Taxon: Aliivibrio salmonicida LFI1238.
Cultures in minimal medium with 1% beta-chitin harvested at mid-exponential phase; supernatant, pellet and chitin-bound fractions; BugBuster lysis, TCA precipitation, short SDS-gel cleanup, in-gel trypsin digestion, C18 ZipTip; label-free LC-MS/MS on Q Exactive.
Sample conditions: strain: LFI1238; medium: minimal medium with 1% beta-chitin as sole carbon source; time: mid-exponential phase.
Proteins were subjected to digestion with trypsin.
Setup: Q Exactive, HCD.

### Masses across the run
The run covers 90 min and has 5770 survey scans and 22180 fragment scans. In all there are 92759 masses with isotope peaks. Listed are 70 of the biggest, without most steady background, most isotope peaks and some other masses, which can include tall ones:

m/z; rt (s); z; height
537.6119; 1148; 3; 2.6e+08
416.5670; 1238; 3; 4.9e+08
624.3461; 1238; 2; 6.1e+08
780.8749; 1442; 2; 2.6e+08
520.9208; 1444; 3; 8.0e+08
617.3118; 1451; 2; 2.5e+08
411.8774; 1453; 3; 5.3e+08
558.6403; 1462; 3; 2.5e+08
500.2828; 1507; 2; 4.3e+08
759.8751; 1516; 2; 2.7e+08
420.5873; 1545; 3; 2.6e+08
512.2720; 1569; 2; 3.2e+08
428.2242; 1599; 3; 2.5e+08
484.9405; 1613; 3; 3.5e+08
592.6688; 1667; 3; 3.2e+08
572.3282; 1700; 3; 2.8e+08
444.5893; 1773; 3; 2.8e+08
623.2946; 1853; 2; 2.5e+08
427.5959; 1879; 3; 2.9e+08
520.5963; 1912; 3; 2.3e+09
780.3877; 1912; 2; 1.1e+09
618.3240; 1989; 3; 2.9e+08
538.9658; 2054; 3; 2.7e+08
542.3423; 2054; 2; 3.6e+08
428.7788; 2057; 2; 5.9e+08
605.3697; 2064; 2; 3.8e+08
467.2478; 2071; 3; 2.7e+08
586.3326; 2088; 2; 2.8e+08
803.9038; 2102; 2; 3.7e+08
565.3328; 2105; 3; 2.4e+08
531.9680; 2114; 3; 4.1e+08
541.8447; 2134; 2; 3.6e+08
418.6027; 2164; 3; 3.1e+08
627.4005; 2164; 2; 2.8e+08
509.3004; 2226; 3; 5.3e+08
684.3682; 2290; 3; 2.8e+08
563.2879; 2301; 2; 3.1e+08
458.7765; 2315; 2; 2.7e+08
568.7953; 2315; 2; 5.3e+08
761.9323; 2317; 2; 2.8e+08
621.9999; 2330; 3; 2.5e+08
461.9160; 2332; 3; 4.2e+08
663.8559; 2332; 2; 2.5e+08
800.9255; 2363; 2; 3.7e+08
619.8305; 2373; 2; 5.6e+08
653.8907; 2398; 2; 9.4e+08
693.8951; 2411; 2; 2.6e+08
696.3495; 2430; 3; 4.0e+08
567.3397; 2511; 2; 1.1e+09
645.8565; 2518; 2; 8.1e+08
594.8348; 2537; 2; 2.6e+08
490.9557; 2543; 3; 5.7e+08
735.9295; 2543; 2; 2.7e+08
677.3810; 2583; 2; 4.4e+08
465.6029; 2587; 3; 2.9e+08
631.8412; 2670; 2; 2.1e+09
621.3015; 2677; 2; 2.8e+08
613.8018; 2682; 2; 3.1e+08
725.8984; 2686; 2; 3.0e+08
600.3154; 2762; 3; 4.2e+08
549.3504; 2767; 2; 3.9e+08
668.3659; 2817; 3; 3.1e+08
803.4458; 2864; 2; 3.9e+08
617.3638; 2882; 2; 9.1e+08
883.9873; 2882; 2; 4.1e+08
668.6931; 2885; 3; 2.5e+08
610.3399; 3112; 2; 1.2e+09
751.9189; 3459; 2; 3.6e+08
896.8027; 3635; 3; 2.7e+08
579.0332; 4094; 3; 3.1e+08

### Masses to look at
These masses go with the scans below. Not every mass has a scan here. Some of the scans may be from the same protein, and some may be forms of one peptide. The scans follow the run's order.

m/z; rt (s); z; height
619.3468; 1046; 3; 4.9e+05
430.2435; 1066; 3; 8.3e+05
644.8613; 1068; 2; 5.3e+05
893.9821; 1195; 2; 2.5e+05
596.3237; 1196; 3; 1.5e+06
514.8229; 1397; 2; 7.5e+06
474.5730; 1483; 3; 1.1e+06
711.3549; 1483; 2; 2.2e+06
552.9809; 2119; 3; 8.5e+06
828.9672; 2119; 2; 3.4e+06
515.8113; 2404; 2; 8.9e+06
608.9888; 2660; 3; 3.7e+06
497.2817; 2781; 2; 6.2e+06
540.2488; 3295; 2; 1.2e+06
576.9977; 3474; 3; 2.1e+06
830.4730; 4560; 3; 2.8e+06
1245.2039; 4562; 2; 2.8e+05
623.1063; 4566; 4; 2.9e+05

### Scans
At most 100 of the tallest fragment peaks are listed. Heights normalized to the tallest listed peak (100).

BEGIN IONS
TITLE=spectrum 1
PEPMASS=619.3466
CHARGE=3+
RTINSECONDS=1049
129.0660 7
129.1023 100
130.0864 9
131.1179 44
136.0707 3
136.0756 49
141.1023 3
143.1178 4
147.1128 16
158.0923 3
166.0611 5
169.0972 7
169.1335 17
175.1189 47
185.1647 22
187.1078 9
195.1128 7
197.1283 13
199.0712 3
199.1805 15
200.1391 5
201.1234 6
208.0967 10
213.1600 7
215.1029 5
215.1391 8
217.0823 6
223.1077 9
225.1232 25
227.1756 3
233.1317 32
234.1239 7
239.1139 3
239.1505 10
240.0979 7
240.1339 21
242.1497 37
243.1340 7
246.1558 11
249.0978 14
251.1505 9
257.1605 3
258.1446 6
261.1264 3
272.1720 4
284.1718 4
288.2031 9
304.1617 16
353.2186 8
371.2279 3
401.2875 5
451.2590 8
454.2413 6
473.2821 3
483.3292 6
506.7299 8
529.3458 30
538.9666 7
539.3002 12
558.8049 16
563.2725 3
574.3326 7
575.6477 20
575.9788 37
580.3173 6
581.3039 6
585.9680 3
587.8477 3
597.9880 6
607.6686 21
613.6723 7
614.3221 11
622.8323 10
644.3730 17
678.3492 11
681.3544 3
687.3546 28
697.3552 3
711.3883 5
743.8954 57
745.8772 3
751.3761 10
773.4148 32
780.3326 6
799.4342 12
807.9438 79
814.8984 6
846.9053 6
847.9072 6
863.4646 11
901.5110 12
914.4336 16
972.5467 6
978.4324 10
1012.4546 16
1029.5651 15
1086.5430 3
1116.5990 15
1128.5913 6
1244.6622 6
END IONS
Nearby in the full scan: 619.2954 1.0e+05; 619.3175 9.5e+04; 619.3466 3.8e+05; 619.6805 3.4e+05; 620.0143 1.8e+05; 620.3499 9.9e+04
Fragment assignments: 175.1189 = y1 | 288.2031 = y2 | 401.2875 = y3 | 529.3458 = y4 | 644.3730 = y5 | 773.4148 = y6 | 901.5110 = y7 | 451.2590 = y7^2 | 972.5467 = y8 | 1029.5651 = y9 | 1116.5990 = y10 | 558.8049 = y10^2 | 1244.6622 = y11 | 622.8323 = y11^2 | 687.3546 = y12^2 | 743.8954 = y13^2 | 807.9438 = y14^2 | 538.9666 = y14^3 | 242.1497 = b2 | 483.3292 = b4 | 158.0923 = y1-17 | 614.3221 = y11-17^2 | 678.3492 = y12-18^2 | 799.4342 = y14-17^2 | 863.4646 = y15-17^2 | 225.1232 = b2-17 | 353.2186 = b3-17 | 613.6723 = precursor-17^3 | 257.1605 = internal GAK | 371.2279 = internal KLE | 539.3002 = y14^3 isotope
Potential peptides: {"LQKLEQSGAKEDQLLR": "very strong, 99%"}

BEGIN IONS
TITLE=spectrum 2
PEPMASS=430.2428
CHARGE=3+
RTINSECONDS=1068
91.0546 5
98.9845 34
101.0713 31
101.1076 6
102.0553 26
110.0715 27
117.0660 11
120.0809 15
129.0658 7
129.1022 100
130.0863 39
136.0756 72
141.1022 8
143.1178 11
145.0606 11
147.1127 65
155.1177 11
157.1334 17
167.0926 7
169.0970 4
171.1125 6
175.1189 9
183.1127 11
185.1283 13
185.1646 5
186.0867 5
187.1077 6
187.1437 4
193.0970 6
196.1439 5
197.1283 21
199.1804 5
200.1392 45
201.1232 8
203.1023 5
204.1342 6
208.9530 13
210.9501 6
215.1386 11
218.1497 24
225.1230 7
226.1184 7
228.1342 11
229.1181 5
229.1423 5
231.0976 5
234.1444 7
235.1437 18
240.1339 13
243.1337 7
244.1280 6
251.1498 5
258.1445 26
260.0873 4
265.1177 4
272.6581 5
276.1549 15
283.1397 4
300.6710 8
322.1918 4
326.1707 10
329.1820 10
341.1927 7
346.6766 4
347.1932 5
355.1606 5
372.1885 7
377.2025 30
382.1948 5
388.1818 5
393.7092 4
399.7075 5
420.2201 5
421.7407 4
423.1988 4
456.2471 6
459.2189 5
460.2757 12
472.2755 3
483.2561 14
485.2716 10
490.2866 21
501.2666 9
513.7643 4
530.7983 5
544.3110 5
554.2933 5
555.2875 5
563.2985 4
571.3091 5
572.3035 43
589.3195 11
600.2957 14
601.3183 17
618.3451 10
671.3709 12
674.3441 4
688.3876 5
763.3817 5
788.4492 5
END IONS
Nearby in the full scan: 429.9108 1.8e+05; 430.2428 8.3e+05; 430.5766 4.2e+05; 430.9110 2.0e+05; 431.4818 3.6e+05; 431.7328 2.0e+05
Fragment assignments: 147.1127 = y1 | 276.1549 = y2 | 377.2025 = y3 | 490.2866 = y4 | 618.3451 = y5 | 788.4492 = y7 | 145.0606 = b2 | 260.0873 = b3 | 388.1818 = b4 | 501.2666 = b5 | 572.3035 = b6 | 671.3709 = b7 | 129.1022 = y1-18 | 130.0863 = y1-17 | 258.1445 = y2-18 | 472.2755 = y4-18 | 601.3183 = y5-17 | 300.6710 = y5-18^2 | 483.2561 = b5-18 | 554.2933 = b6-18 | 117.0660 = a2 | 544.3110 = a6 | 101.0713 = immonium Q | 101.1076 = immonium K | 102.0553 = immonium E
Potential peptides: {"SGDKLAVQITEK": "very strong, 99%"}
Likely co-fragmented peptide: KENIDVEIEAK [z=3] - 218.1497 = y2 | 347.1932 = y3 | 372.1885 = b3 | 460.2757 = y4 | 485.2716 = b4 | 589.3195 = y5 | 600.2957 = b5 | 688.3876 = y6

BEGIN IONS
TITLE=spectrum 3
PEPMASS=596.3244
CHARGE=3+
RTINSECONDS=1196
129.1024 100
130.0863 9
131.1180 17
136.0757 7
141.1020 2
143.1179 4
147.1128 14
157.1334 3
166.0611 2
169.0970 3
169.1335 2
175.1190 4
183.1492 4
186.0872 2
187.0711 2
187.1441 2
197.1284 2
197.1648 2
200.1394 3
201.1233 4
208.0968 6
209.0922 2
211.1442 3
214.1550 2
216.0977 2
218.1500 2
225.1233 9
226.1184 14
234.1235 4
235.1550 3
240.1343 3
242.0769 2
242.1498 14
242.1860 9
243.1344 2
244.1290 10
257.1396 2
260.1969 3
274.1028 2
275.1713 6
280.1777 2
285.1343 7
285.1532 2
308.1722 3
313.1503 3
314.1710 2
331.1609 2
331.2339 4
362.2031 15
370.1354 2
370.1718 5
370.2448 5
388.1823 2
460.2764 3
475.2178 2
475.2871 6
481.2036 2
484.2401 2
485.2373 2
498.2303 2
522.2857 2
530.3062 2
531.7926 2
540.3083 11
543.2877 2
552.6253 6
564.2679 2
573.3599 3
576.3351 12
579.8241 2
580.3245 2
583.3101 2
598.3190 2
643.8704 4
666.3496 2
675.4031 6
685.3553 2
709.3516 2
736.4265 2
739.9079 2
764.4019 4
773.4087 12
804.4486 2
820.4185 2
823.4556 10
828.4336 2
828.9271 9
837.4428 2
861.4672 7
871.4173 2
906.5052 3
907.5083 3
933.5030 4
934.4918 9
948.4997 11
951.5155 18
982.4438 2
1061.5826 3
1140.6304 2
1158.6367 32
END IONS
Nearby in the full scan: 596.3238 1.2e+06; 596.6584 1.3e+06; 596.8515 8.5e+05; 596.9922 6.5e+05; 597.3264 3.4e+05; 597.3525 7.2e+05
Fragment assignments: 147.1128 = y1 | 218.1500 = y2 | 275.1713 = y3 | 362.2031 = y4 | 475.2871 = y5 | 576.3351 = y6 | 675.4031 = y7 | 804.4486 = y8 | 861.4672 = y9 | 948.4997 = y10 | 1061.5826 = y11 | 1158.6367 = y12 | 579.8241 = y12^2 | 643.8704 = y13^2 | 773.4087 = y16^2 | 837.4428 = y17^2 | 242.1498 = b2 | 129.1024 = y1-18 | 130.0863 = y1-17 | 200.1394 = y2-18 | 201.1233 = y2-17 | 522.2857 = y11-18^2 | 1140.6304 = y12-18 | 764.4019 = y16-18^2 | 828.4336 = y17-18^2 | 828.9271 = y17-17^2 | 225.1233 = b2-17 | 709.3516 = b7-17 | 214.1550 = a2 | 216.0977 = internal SGA | 274.1028 = internal SGE | 313.1503 = internal SDK-18 | 331.1609 = internal SDK | 388.1823 = internal GSDK | 484.2401 = internal PLSGE | 583.3101 = internal PLSGEV | 580.3245 = y12^2 isotope
Potential peptides: {"IQGSDKPLSGEVTISGAK": "very strong, 99%"}
Likely co-fragmented peptide: IKQSYLEAIK [z=2] - 242.1860 = b2 | 260.1969 = y2 | 331.2339 = y3 | 370.2448 = b3 | 460.2764 = y4 | 573.3599 = y5 | 736.4265 = y6 | 823.4556 = y7 | 933.5030 = b8 | 951.5155 = y8

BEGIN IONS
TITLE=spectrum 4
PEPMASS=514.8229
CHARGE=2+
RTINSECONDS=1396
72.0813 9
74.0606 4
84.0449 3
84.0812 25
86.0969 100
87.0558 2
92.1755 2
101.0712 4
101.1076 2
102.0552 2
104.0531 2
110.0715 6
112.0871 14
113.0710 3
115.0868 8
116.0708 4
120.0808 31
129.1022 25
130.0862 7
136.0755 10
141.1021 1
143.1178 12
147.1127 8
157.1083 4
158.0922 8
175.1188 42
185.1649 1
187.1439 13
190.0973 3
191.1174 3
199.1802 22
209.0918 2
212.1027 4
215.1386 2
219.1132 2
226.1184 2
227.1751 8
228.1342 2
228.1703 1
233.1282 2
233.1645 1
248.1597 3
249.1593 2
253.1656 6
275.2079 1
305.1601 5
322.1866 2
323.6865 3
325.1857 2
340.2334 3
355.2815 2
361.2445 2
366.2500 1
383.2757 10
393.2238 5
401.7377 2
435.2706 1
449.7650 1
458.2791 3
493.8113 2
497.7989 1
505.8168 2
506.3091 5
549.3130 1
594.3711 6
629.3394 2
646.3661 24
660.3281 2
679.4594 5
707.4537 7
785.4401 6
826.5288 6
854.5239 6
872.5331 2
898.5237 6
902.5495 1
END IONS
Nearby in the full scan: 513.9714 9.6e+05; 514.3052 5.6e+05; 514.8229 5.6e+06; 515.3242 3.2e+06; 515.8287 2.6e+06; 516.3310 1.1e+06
Fragment assignments: 175.1188 = y1 | 322.1866 = y2 | 435.2706 = y3 | 549.3130 = y4 | 646.3661 = y5 | 323.6865 = y5^2 | 401.7377 = y6^2 | 458.2791 = y7^2 | 227.1751 = b2 | 383.2757 = b3 | 594.3711 = b5 | 707.4537 = b6 | 854.5239 = b7 | 157.1083 = y1-18 | 158.0922 = y1-17 | 305.1601 = y2-17 | 629.3394 = y5-17 | 785.4401 = y6-17 | 393.2238 = y6-17^2 | 898.5237 = y7-17 | 449.7650 = y7-17^2 | 366.2500 = b3-17 | 199.1802 = a2 | 355.2815 = a3 | 679.4594 = a6 | 826.5288 = a7 | 505.8168 = precursor-18^2 | 506.3091 = precursor-17^2 | 212.1027 = internal PN | 228.1342 = internal NL | 325.1857 = internal PNL | 86.0969 = immonium L/I | 87.0558 = immonium N | 112.0871 = immonium R-17 | 120.0808 = immonium F
Potential peptides: {"ILRPNLFR": "very strong, 99%"}

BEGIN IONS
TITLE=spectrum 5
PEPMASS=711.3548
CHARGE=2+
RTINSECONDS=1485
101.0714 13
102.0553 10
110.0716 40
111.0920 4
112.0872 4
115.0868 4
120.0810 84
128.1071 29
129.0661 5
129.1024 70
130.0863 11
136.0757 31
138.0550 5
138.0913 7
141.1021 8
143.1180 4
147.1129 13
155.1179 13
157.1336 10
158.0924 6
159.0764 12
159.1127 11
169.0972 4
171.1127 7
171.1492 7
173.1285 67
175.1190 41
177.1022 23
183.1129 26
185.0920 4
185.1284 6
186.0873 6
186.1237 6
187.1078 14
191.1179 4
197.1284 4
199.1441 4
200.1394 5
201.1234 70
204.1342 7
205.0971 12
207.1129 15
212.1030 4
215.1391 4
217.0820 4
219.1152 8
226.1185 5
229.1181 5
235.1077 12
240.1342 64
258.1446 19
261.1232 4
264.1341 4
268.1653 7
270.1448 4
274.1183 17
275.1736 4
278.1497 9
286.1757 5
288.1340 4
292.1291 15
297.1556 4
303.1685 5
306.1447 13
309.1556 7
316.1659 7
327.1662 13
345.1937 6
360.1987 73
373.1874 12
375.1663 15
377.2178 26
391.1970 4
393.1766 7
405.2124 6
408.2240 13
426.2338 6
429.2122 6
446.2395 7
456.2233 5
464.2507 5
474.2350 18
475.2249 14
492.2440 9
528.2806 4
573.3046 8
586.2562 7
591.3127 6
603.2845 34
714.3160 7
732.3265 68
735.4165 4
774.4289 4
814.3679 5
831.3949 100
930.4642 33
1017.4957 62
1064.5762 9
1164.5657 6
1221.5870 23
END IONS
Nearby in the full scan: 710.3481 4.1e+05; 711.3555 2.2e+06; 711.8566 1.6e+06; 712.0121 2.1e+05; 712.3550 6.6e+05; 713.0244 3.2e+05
Fragment assignments: 175.1190 = y1 | 360.1987 = y3 | 475.2249 = y4 | 603.2845 = y5 | 732.3265 = y6 | 831.3949 = y7 | 930.4642 = y8 | 1017.4957 = y9 | 1164.5657 = y10 | 1221.5870 = y11 | 201.1234 = b2 | 258.1446 = b3 | 405.2124 = b4 | 492.2440 = b5 | 591.3127 = b6 | 158.0924 = y1-17 | 586.2562 = y5-17 | 714.3160 = y6-18 | 814.3679 = y7-17 | 183.1129 = b2-18 | 240.1342 = b3-18 | 474.2350 = b5-18 | 573.3046 = b6-18 | 173.1285 = a2 | 377.2178 = a4 | 464.2507 = a5 | 159.0764 = internal TG | 159.1127 = internal SV-28 | 169.0972 = internal SV-18 | 171.1492 = internal VV-28 | 177.1022 = internal GF-28 | 186.0873 = internal GQ | 187.1078 = internal SV | 199.1441 = internal VV | 205.0971 = internal GF | 207.1129 = internal FS-28 | 229.1181 = internal VE | 235.1077 = internal FS | 268.1653 = internal SVV-18 | 274.1183 = internal GFS-18 | 286.1757 = internal SVV | 288.1340 = internal TGF-18 | 292.1291 = internal GFS | 306.1447 = internal TGF | 391.1970 = internal GFSV | 393.1766 = internal TGFS | 101.0714 = immonium Q | 102.0553 = immonium E | 112.0872 = immonium R-17 | 120.0810 = immonium F
Potential peptides: {"VTGFSVVEQDGQR": "very strong, 99%"}

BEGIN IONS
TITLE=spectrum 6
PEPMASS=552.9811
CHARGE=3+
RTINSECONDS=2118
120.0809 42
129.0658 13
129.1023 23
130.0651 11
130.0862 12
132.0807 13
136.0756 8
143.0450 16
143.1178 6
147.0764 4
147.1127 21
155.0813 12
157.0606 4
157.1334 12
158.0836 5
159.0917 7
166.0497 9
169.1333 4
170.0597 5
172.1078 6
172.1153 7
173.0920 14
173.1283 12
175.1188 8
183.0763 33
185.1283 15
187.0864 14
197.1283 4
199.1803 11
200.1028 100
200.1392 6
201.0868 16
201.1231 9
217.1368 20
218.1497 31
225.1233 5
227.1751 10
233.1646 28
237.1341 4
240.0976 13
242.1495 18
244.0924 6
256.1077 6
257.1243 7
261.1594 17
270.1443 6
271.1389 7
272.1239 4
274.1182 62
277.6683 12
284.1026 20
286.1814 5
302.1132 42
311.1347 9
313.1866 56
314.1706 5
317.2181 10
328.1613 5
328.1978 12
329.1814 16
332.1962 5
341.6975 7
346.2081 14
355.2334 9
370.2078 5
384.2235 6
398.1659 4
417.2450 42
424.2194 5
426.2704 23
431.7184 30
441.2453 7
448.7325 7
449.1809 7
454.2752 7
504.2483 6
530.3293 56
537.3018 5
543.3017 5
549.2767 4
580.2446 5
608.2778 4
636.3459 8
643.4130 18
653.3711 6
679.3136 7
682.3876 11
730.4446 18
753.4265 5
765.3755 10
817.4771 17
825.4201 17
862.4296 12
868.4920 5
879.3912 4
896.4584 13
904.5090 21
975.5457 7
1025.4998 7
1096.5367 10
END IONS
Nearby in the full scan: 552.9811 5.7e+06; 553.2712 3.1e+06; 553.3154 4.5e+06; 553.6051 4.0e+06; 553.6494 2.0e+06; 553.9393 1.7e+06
Fragment assignments: 147.1127 = y1 | 218.1497 = y2 | 346.2081 = y3 | 417.2450 = y4 | 530.3293 = y5 | 643.4130 = y6 | 730.4446 = y7 | 817.4771 = y8 | 904.5090 = y9 | 975.5457 = y10 | 200.1028 = b2 | 313.1866 = b3 | 426.2704 = b4 | 682.3876 = b6 | 753.4265 = b7 | 129.1023 = y1-18 | 130.0862 = y1-17 | 200.1392 = y2-18 | 201.1231 = y2-17 | 328.1978 = y3-18 | 329.1814 = y3-17 | 543.3017 = y11-18^2 | 183.0763 = b2-17 | 537.3018 = b5-17 | 172.1078 = a2 | 271.1389 = internal AQA | 328.1613 = internal QQA | 355.2334 = internal QIL | 370.2078 = internal LQQ | 384.2235 = internal LAQA | 441.2453 = internal LQQA
Potential peptides: {"AQILQQASSSILAQAK": "very strong, 99%"}
Likely co-fragmented peptide: DWFLAEAGDQAHVAK [z=3] - 302.1132 = b2 | 317.2181 = y3 | 449.1809 = b3 | 454.2752 = y4 | 653.3711 = y6 | 825.4201 = y8 | 896.4584 = y9 | 1025.4998 = y10 | 1096.5367 = y11

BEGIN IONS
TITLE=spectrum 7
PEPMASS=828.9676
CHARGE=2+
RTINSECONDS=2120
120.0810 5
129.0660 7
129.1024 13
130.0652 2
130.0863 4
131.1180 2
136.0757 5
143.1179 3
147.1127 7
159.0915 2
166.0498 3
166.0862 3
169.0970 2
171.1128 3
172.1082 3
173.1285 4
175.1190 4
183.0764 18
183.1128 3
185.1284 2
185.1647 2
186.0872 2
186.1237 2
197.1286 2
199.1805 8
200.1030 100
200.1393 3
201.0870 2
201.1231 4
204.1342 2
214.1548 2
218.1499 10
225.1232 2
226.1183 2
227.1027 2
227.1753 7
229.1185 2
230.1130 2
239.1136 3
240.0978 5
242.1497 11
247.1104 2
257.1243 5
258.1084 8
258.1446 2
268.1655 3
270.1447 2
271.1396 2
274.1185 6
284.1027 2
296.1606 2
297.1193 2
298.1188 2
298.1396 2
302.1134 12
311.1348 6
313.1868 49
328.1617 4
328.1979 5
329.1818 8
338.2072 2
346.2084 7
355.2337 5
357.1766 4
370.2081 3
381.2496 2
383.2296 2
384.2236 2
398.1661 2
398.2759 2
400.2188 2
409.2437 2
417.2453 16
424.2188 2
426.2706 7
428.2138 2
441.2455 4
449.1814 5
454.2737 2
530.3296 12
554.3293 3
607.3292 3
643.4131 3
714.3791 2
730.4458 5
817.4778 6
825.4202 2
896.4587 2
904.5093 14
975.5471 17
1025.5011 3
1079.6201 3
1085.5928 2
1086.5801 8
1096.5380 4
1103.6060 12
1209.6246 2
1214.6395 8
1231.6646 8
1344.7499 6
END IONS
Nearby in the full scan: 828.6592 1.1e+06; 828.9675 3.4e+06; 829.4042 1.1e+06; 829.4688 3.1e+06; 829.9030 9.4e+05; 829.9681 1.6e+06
The same neutral mass as scan 6, in a different charge state and at about the same time. Recurring here: that scan's y3, y4, y5, y6, y7, y8, y9 and y10.
Fragment assignments: 147.1127 = y1 | 218.1499 = y2 | 346.2084 = y3 | 417.2453 = y4 | 530.3296 = y5 | 643.4131 = y6 | 730.4458 = y7 | 817.4778 = y8 | 409.2437 = y8^2 | 904.5093 = y9 | 975.5471 = y10 | 1103.6060 = y11 | 1231.6646 = y12 | 1344.7499 = y13 | 200.1030 = b2 | 313.1868 = b3 | 426.2706 = b4 | 554.3293 = b5 | 129.1024 = y1-18 | 130.0863 = y1-17 | 200.1393 = y2-18 | 201.1231 = y2-17 | 328.1979 = y3-18 | 329.1818 = y3-17 | 400.2188 = y4-17 | 1085.5928 = y11-18 | 1086.5801 = y11-17 | 1214.6395 = y12-17 | 607.3292 = y12-18^2 | 183.0764 = b2-17 | 296.1606 = b3-17 | 172.1082 = a2 | 398.2759 = a4 | 185.1284 = internal LA | 199.1805 = internal IL-28 | 214.1548 = internal QI-28 | 227.1753 = internal IL | 242.1497 = internal QI | 257.1243 = internal QQ | 271.1396 = internal AQA | 328.1617 = internal QQA | 355.2337 = internal QIL | 370.2081 = internal LQQ | 384.2236 = internal LAQA | 441.2455 = internal LQQA
Potential peptides: {"AQILQQASSSILAQAK": "very strong, 99%"}
Likely co-fragmented peptide: DWFLAEAGDQAHVAK [z=2] - 302.1134 = b2 | 449.1814 = b3 | 454.2737 = y4 | 825.4202 = y8 | 896.4587 = y9 | 1025.5011 = y10 | 1096.5380 = y11 | 1209.6246 = y12

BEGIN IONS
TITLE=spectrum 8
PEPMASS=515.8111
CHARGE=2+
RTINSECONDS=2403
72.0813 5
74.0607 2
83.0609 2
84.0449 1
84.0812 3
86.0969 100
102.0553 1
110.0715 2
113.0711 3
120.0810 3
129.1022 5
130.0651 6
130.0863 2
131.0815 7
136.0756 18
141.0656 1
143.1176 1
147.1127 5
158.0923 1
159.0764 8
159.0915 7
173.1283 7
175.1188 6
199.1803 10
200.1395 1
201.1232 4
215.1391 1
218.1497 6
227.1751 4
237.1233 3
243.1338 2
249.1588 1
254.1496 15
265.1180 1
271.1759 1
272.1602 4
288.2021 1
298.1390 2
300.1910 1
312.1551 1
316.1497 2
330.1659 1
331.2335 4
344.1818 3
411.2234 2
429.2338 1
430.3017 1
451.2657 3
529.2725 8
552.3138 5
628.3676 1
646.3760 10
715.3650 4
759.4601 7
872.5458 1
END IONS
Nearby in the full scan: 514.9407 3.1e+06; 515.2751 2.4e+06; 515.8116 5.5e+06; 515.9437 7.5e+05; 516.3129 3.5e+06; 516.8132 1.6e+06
Fragment assignments: 147.1127 = y1 | 218.1497 = y2 | 331.2335 = y3 | 430.3017 = y4 | 646.3760 = y6 | 759.4601 = y7 | 872.5458 = y8 | 159.0764 = b2 | 272.1602 = b3 | 129.1022 = y1-18 | 130.0863 = y1-17 | 200.1395 = y2-18 | 201.1232 = y2-17 | 628.3676 = y6-18 | 141.0656 = b2-18 | 254.1496 = b3-18 | 131.0815 = a2 | 199.1803 = internal LL-28 | 215.1391 = internal LE-28 | 227.1751 = internal LL | 243.1338 = internal LE | 298.1390 = internal ESV-18 | 300.1910 = internal SVL | 312.1551 = internal LES-18 | 316.1497 = internal ESV | 330.1659 = internal LES | 429.2338 = internal LESV | 72.0813 = immonium V | 84.0449 = immonium E-18 | 84.0812 = immonium K-17 | 86.0969 = immonium L/I | 102.0553 = immonium E
Potential peptides: {"ASLLESVLAK": "very strong, 99%"}

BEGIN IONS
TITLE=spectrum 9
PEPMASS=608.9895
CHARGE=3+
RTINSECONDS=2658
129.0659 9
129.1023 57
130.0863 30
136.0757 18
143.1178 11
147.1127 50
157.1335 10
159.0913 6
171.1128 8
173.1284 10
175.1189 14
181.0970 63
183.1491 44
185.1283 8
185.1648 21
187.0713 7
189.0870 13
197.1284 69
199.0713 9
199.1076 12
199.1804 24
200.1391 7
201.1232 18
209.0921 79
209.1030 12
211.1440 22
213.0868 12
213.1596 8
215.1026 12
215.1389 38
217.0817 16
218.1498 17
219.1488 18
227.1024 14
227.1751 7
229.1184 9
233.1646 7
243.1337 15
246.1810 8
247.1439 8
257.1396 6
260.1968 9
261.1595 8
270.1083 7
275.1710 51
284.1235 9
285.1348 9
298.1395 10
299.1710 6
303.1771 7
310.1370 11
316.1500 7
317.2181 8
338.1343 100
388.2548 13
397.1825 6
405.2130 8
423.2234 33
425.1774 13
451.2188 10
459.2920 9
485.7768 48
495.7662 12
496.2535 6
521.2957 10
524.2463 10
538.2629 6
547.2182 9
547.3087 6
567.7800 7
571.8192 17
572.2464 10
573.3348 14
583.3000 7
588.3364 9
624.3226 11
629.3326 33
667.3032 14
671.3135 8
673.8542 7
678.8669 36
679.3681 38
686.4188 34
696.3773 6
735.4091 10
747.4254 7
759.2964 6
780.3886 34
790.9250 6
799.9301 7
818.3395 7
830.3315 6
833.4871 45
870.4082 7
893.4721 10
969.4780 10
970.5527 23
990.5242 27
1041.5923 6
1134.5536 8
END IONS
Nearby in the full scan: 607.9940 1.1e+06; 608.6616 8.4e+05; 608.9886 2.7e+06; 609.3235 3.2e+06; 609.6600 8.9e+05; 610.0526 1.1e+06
Fragment assignments: 147.1127 = y1 | 218.1498 = y2 | 275.1710 = y3 | 388.2548 = y4 | 459.2920 = y5 | 573.3348 = y6 | 686.4188 = y7 | 833.4871 = y8 | 970.5527 = y9 | 485.7768 = y9^2 | 1041.5923 = y10 | 521.2957 = y10^2 | 571.8192 = y11^2 | 629.3326 = y12^2 | 678.8669 = y13^2 | 735.4091 = y14^2 | 799.9301 = y15^2 | 227.1024 = b2 | 129.1023 = y1-18 | 130.0863 = y1-17 | 200.1391 = y2-18 | 201.1232 = y2-17 | 790.9250 = y15-18^2 | 209.0921 = b2-18 | 338.1343 = b3-18 | 451.2188 = b4-18 | 199.1076 = a2 | 298.1395 = internal VDT-18 | 299.1710 = internal LNA | 316.1500 = internal VDT | 425.1774 = internal DTAH | 679.3681 = y13^2 isotope
Potential peptides: {"EPEIVDTAHFLNAIGAK": "very strong, 99%"}

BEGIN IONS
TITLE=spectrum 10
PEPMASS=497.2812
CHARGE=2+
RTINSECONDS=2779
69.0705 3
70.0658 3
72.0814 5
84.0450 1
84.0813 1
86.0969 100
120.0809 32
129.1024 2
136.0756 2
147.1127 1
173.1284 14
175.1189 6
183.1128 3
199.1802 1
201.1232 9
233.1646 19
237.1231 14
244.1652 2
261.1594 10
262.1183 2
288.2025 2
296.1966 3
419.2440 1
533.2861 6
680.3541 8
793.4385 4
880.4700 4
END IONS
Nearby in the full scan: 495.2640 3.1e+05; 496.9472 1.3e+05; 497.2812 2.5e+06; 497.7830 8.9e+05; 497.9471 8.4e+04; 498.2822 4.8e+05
Fragment assignments: 175.1189 = y1 | 288.2025 = y2 | 419.2440 = y3 | 533.2861 = y4 | 680.3541 = y5 | 793.4385 = y6 | 880.4700 = y7 | 201.1232 = b2 | 183.1128 = b2-18 | 296.1966 = b3-18 | 173.1284 = a2 | 233.1646 = internal LF-28 | 261.1594 = internal LF | 262.1183 = internal FN | 86.0969 = immonium L/I | 120.0809 = immonium F
Potential peptides: {"ISLFNMLR": "very strong, 99%"}

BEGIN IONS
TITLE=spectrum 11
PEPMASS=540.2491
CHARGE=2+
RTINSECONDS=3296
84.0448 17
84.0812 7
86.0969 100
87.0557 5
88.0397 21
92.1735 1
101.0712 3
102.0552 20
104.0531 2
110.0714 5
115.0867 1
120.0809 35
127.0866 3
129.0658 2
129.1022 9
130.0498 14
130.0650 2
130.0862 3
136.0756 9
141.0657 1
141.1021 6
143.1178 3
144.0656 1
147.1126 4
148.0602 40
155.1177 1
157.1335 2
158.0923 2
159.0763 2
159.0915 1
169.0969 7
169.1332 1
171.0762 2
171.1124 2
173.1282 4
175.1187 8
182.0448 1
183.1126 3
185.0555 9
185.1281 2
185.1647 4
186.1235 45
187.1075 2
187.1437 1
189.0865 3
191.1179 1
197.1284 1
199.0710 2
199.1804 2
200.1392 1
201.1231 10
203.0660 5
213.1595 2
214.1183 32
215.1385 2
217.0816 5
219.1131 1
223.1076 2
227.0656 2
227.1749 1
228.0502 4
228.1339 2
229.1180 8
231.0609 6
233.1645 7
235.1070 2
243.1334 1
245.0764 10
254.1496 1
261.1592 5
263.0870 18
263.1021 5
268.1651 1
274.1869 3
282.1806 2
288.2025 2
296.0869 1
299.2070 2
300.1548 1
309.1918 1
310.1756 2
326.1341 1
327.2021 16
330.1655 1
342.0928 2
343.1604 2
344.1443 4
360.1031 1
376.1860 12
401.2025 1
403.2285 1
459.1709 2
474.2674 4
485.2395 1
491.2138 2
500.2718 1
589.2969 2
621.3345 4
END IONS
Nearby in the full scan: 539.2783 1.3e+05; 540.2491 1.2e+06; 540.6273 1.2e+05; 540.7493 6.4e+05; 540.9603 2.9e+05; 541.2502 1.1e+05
Fragment assignments: 148.0602 = y1 | 263.0870 = y2 | 214.1183 = b2 | 327.2021 = b3 | 474.2674 = b4 | 589.2969 = b5 | 130.0498 = y1-18 | 245.0764 = y2-18 | 360.1031 = y3-18 | 309.1918 = b3-18 | 310.1756 = b3-17 | 87.0557 = a1 | 186.1235 = a2 | 299.2070 = a3 | 185.1647 = internal VL-28 | 201.1231 = internal DL-28 | 203.0660 = internal DD-28 | 213.1595 = internal VL | 229.1180 = internal DL | 231.0609 = internal DD | 233.1645 = internal LF-28 | 235.1070 = internal FD-28 | 261.1592 = internal LF | 263.1021 = internal FD | 344.1443 = internal DLD | 376.1860 = internal LFD | 459.1709 = internal DLDD | 491.2138 = internal FDLD | 84.0448 = immonium E-18 | 86.0969 = immonium L/I | 88.0397 = immonium D | 102.0552 = immonium E | 120.0809 = immonium F
Potential peptides: {"NVLFDLDDE": "very strong, 99%"}

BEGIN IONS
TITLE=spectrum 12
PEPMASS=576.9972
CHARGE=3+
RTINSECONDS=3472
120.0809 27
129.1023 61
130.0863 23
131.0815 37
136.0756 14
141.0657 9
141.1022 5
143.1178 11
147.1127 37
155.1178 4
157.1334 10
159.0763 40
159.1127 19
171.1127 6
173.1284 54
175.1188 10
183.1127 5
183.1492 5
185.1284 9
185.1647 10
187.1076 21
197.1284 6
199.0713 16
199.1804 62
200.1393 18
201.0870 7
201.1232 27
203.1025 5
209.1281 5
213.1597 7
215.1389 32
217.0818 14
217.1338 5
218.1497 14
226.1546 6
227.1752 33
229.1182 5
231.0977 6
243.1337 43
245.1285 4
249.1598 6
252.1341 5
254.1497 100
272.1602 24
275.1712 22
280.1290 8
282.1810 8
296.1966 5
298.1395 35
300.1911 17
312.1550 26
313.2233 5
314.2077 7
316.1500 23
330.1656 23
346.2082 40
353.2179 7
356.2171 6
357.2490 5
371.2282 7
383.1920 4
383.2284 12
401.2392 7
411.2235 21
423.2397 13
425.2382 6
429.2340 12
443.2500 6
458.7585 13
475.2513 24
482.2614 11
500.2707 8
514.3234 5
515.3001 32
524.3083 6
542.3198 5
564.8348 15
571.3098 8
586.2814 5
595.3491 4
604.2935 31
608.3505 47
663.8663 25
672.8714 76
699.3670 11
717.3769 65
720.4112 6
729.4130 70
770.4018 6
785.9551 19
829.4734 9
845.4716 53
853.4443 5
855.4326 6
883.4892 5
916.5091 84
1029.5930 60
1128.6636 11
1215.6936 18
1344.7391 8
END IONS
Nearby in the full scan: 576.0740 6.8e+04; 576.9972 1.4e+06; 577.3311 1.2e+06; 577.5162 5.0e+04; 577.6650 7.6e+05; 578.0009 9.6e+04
Against scan 8, the neutral mass is about 698.36 Da heavier. Recurring here: that scan's b2, b3, y1 and y2. Moved by the same mass: scan 8's y3 to 1029.5930 (y10 here), y4 to 1128.6636 (y11 here), y6 to 1344.7391 (y13 here).
Fragment assignments: 147.1127 = y1 | 218.1497 = y2 | 275.1712 = y3 | 346.2082 = y4 | 475.2513 = y5 | 604.2935 = y6 | 717.3769 = y7 | 845.4716 = y8 | 423.2397 = y8^2 | 916.5091 = y9 | 458.7585 = y9^2 | 1029.5930 = y10 | 515.3001 = y10^2 | 1128.6636 = y11 | 564.8348 = y11^2 | 1215.6936 = y12 | 608.3505 = y12^2 | 1344.7391 = y13 | 672.8714 = y13^2 | 729.4130 = y14^2 | 785.9551 = y15^2 | 524.3083 = y15^3 | 829.4734 = y16^2 | 159.0763 = b2 | 272.1602 = b3 | 129.1023 = y1-18 | 130.0863 = y1-17 | 200.1393 = y2-18 | 201.1232 = y2-17 | 586.2814 = y6-18 | 699.3670 = y7-18 | 663.8663 = y13-18^2 | 720.4112 = y14-18^2 | 141.0657 = b2-18 | 254.1497 = b3-18 | 131.0815 = a2 | 157.1334 = internal LA-28 | 159.1127 = internal SV-28 | 185.1284 = internal LA | 185.1647 = internal VL-28 | 187.1076 = internal SV | 199.0713 = internal ES-18 | 199.1804 = internal LL-28 | 201.0870 = internal EA | 213.1597 = internal VL | 215.1389 = internal LE-28 | 217.0818 = internal ES | 227.1752 = internal LL | 243.1337 = internal LE | 282.1810 = internal SVL-18 | 296.1966 = internal SLL-18 | 298.1395 = internal ESV-18 | 300.1911 = internal SVL | 312.1550 = internal LES-18 | 313.2233 = internal LAK | 314.2077 = internal SLL | 316.1500 = internal ESV | 330.1656 = internal LES | 353.2179 = internal KLE-18 | 356.2171 = internal LLE | 371.2282 = internal KLE | 429.2340 = internal LESV | 443.2500 = internal SLLE | 500.2707 = internal KLEE
Potential peptides: {"ASLLESVLAKLEEAGAK": "very strong, 99%"}

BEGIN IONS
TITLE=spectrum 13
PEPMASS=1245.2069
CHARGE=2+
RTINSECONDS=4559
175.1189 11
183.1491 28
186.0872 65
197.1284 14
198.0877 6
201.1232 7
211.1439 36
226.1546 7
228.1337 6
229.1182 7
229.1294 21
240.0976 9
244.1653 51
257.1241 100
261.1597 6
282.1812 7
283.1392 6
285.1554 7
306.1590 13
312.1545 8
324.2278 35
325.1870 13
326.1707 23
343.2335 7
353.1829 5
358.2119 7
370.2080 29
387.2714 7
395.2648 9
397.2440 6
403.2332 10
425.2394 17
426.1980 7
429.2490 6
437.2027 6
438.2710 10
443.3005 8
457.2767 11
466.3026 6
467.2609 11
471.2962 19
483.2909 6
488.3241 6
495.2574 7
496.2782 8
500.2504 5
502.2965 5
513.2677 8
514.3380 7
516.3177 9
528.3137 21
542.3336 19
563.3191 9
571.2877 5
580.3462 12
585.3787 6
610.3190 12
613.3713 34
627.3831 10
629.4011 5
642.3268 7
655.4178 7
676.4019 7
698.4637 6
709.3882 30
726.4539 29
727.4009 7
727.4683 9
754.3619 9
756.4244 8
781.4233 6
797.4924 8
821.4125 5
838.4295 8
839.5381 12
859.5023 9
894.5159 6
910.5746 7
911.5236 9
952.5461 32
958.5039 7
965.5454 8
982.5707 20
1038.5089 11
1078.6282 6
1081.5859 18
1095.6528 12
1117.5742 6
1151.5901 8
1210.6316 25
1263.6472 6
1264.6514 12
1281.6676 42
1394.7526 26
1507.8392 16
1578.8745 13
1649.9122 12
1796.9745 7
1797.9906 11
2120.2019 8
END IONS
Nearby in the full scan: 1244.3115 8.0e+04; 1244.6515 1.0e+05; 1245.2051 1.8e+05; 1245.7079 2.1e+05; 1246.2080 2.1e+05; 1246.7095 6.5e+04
Fragment assignments: 244.1653 = y2 | 343.2335 = y3 | 457.2767 = y4 | 528.3137 = y5 | 627.3831 = y6 | 756.4244 = y7 | 952.5461 = y9 | 1081.5859 = y10 | 1210.6316 = y11 | 1281.6676 = y12 | 1394.7526 = y13 | 1507.8392 = y14 | 1578.8745 = y15 | 1649.9122 = y16 | 1796.9745 = y17 | 2120.2019 = y20 | 186.0872 = b2 | 257.1241 = b3 | 370.2080 = b4 | 467.2609 = b5 | 580.3462 = b6 | 982.5707 = b10 | 1095.6528 = b11 | 226.1546 = y2-18 | 1263.6472 = y12-18 | 1264.6514 = y12-17 | 781.4233 = y15-17^2 | 240.0976 = b3-17 | 353.1829 = b4-17 | 563.3191 = b6-17 | 676.4019 = b7-17 | 894.5159 = b9-17 | 965.5454 = b10-17 | 1078.6282 = b11-17 | 229.1294 = a3 | 183.1491 = internal LP-28 | 197.1284 = internal PV | 201.1232 = internal VE-28 | 211.1439 = internal LP | 229.1182 = internal VE | 261.1597 = internal LF | 282.1812 = internal ALP | 285.1554 = internal VAN | 324.2278 = internal LPI | 326.1707 = internal EPV | 395.2648 = internal ALPI | 403.2332 = internal LFAA | 425.2394 = internal PVEV | 471.2962 = internal PILF | 496.2782 = internal PVEVA | 542.3336 = internal PILFA | 610.3190 = internal PVEVAN | 613.3713 = internal PILFAA | 1797.9906 = y17 isotope
Potential peptides: {"NAALPILFAALLAEEPVEVANVPK": "very strong, 99%"}

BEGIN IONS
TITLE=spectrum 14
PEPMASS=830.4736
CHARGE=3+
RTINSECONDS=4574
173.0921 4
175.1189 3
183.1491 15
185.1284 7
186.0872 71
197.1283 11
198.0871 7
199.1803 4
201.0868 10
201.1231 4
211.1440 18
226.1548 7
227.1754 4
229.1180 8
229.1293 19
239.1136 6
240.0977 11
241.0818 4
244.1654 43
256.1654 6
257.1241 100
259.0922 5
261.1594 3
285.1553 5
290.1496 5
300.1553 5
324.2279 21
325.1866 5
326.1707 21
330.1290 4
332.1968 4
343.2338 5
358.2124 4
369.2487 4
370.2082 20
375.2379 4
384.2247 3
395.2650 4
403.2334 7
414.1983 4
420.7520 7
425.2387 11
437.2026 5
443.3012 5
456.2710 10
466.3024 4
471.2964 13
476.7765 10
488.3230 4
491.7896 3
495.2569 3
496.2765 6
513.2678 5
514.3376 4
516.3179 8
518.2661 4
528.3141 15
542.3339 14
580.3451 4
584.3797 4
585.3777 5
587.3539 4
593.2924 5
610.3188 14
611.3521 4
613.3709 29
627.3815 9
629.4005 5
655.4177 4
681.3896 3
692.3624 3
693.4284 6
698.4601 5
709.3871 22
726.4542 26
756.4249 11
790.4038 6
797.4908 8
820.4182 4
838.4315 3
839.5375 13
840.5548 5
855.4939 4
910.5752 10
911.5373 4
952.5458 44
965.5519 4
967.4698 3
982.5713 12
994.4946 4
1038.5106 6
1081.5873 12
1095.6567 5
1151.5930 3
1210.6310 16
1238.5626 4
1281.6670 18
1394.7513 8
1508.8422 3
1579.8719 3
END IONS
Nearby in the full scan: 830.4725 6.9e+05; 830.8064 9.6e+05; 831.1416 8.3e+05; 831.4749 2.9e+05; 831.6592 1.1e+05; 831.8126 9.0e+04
Same neutral mass as scan 13, at another charge and at about the same time. Shared peaks include scan 13's y5, y6, y7, y9, y10, y11, y12 and y13.
Fragment assignments: 244.1654 = y2 | 343.2338 = y3 | 528.3141 = y5 | 627.3815 = y6 | 756.4249 = y7 | 855.4939 = y8 | 952.5458 = y9 | 476.7765 = y9^2 | 1081.5873 = y10 | 1210.6310 = y11 | 1281.6670 = y12 | 1394.7513 = y13 | 186.0872 = b2 | 257.1241 = b3 | 370.2082 = b4 | 580.3451 = b6 | 693.4284 = b7 | 911.5373 = b9 | 982.5713 = b10 | 1095.6567 = b11 | 226.1548 = y2-18 | 239.1136 = b3-18 | 240.0977 = b3-17 | 965.5519 = b10-17 | 229.1293 = a3 | 173.0921 = internal AE-28 | 183.1491 = internal LP-28 | 185.1284 = internal AL | 197.1283 = internal PV | 199.1803 = internal IL-28 | 201.0868 = internal AE | 201.1231 = internal VE-28 | 211.1440 = internal LP | 227.1754 = internal IL | 229.1180 = internal VE | 241.0818 = internal EE-18 | 256.1654 = internal AAL | 259.0922 = internal EE | 261.1594 = internal LF | 285.1553 = internal VAN | 290.1496 = internal FAA | 300.1553 = internal EVA | 324.2279 = internal LPI | 326.1707 = internal EPV | 330.1290 = internal AEE | 332.1968 = internal LFA | 369.2487 = internal AALL | 384.2247 = internal VANV | 395.2650 = internal ALPI | 403.2334 = internal LFAA | 414.1983 = internal EVAN | 425.2387 = internal PVEV | 471.2964 = internal PILF | 496.2765 = internal PVEVA | 542.3339 = internal PILFA | 610.3188 = internal PVEVAN | 613.3709 = internal PILFAA
Potential peptides: {"NAALPILFAALLAEEPVEVANVPK": "very strong, 99%"}

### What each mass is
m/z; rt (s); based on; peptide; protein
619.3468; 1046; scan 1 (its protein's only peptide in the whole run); LQKLEQSGAKEDQLLR; Membrane protein (B6ERE4) (rests on one peptide)
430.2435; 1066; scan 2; SGDKLAVQITEK; fliM
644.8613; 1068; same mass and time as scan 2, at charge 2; SGDKLAVQITEK; fliM
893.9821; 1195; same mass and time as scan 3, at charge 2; IQGSDKPLSGEVTISGAK; murA
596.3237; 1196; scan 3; IQGSDKPLSGEVTISGAK; murA
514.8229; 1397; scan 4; ILRPNLFR; lolA
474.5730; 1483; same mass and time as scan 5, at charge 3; VTGFSVVEQDGQR; lolA
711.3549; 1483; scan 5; VTGFSVVEQDGQR; lolA
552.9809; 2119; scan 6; AQILQQASSSILAQAK; flaC
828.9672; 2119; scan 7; AQILQQASSSILAQAK; flaC
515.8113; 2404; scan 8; ASLLESVLAK; murA
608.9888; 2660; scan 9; EPEIVDTAHFLNAIGAK; murA
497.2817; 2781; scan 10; ISLFNMLR; fliM
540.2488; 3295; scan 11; NVLFDLDDE; fliM
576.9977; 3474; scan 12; ASLLESVLAKLEEAGAK; murA
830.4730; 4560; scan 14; NAALPILFAALLAEEPVEVANVPK; murA
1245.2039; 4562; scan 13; NAALPILFAALLAEEPVEVANVPK; murA
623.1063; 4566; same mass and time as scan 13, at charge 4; NAALPILFAALLAEEPVEVANVPK; murA

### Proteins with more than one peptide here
- Scans 2, 10 and 11: 3 peptides of Flagellar motor switch protein FliM (fliM, B6EJD1). These scans cover residues 66-73, 307-318 and 335-343 of its 343 residues.
- Scans 3, 8, 9, 12, 13 and 14: 5 peptides of UDP-N-acetylglucosamine 1-carboxyvinyltransferase (murA, B6EMB5). These scans cover residues 6-47, 189-205 and 257-273 of its 422 residues.
- Scans 4 and 5: 2 peptides of Outer-membrane lipoprotein carrier protein (lolA, B6ENN3). These scans cover residues 58-65 and 154-166 of its 198 residues.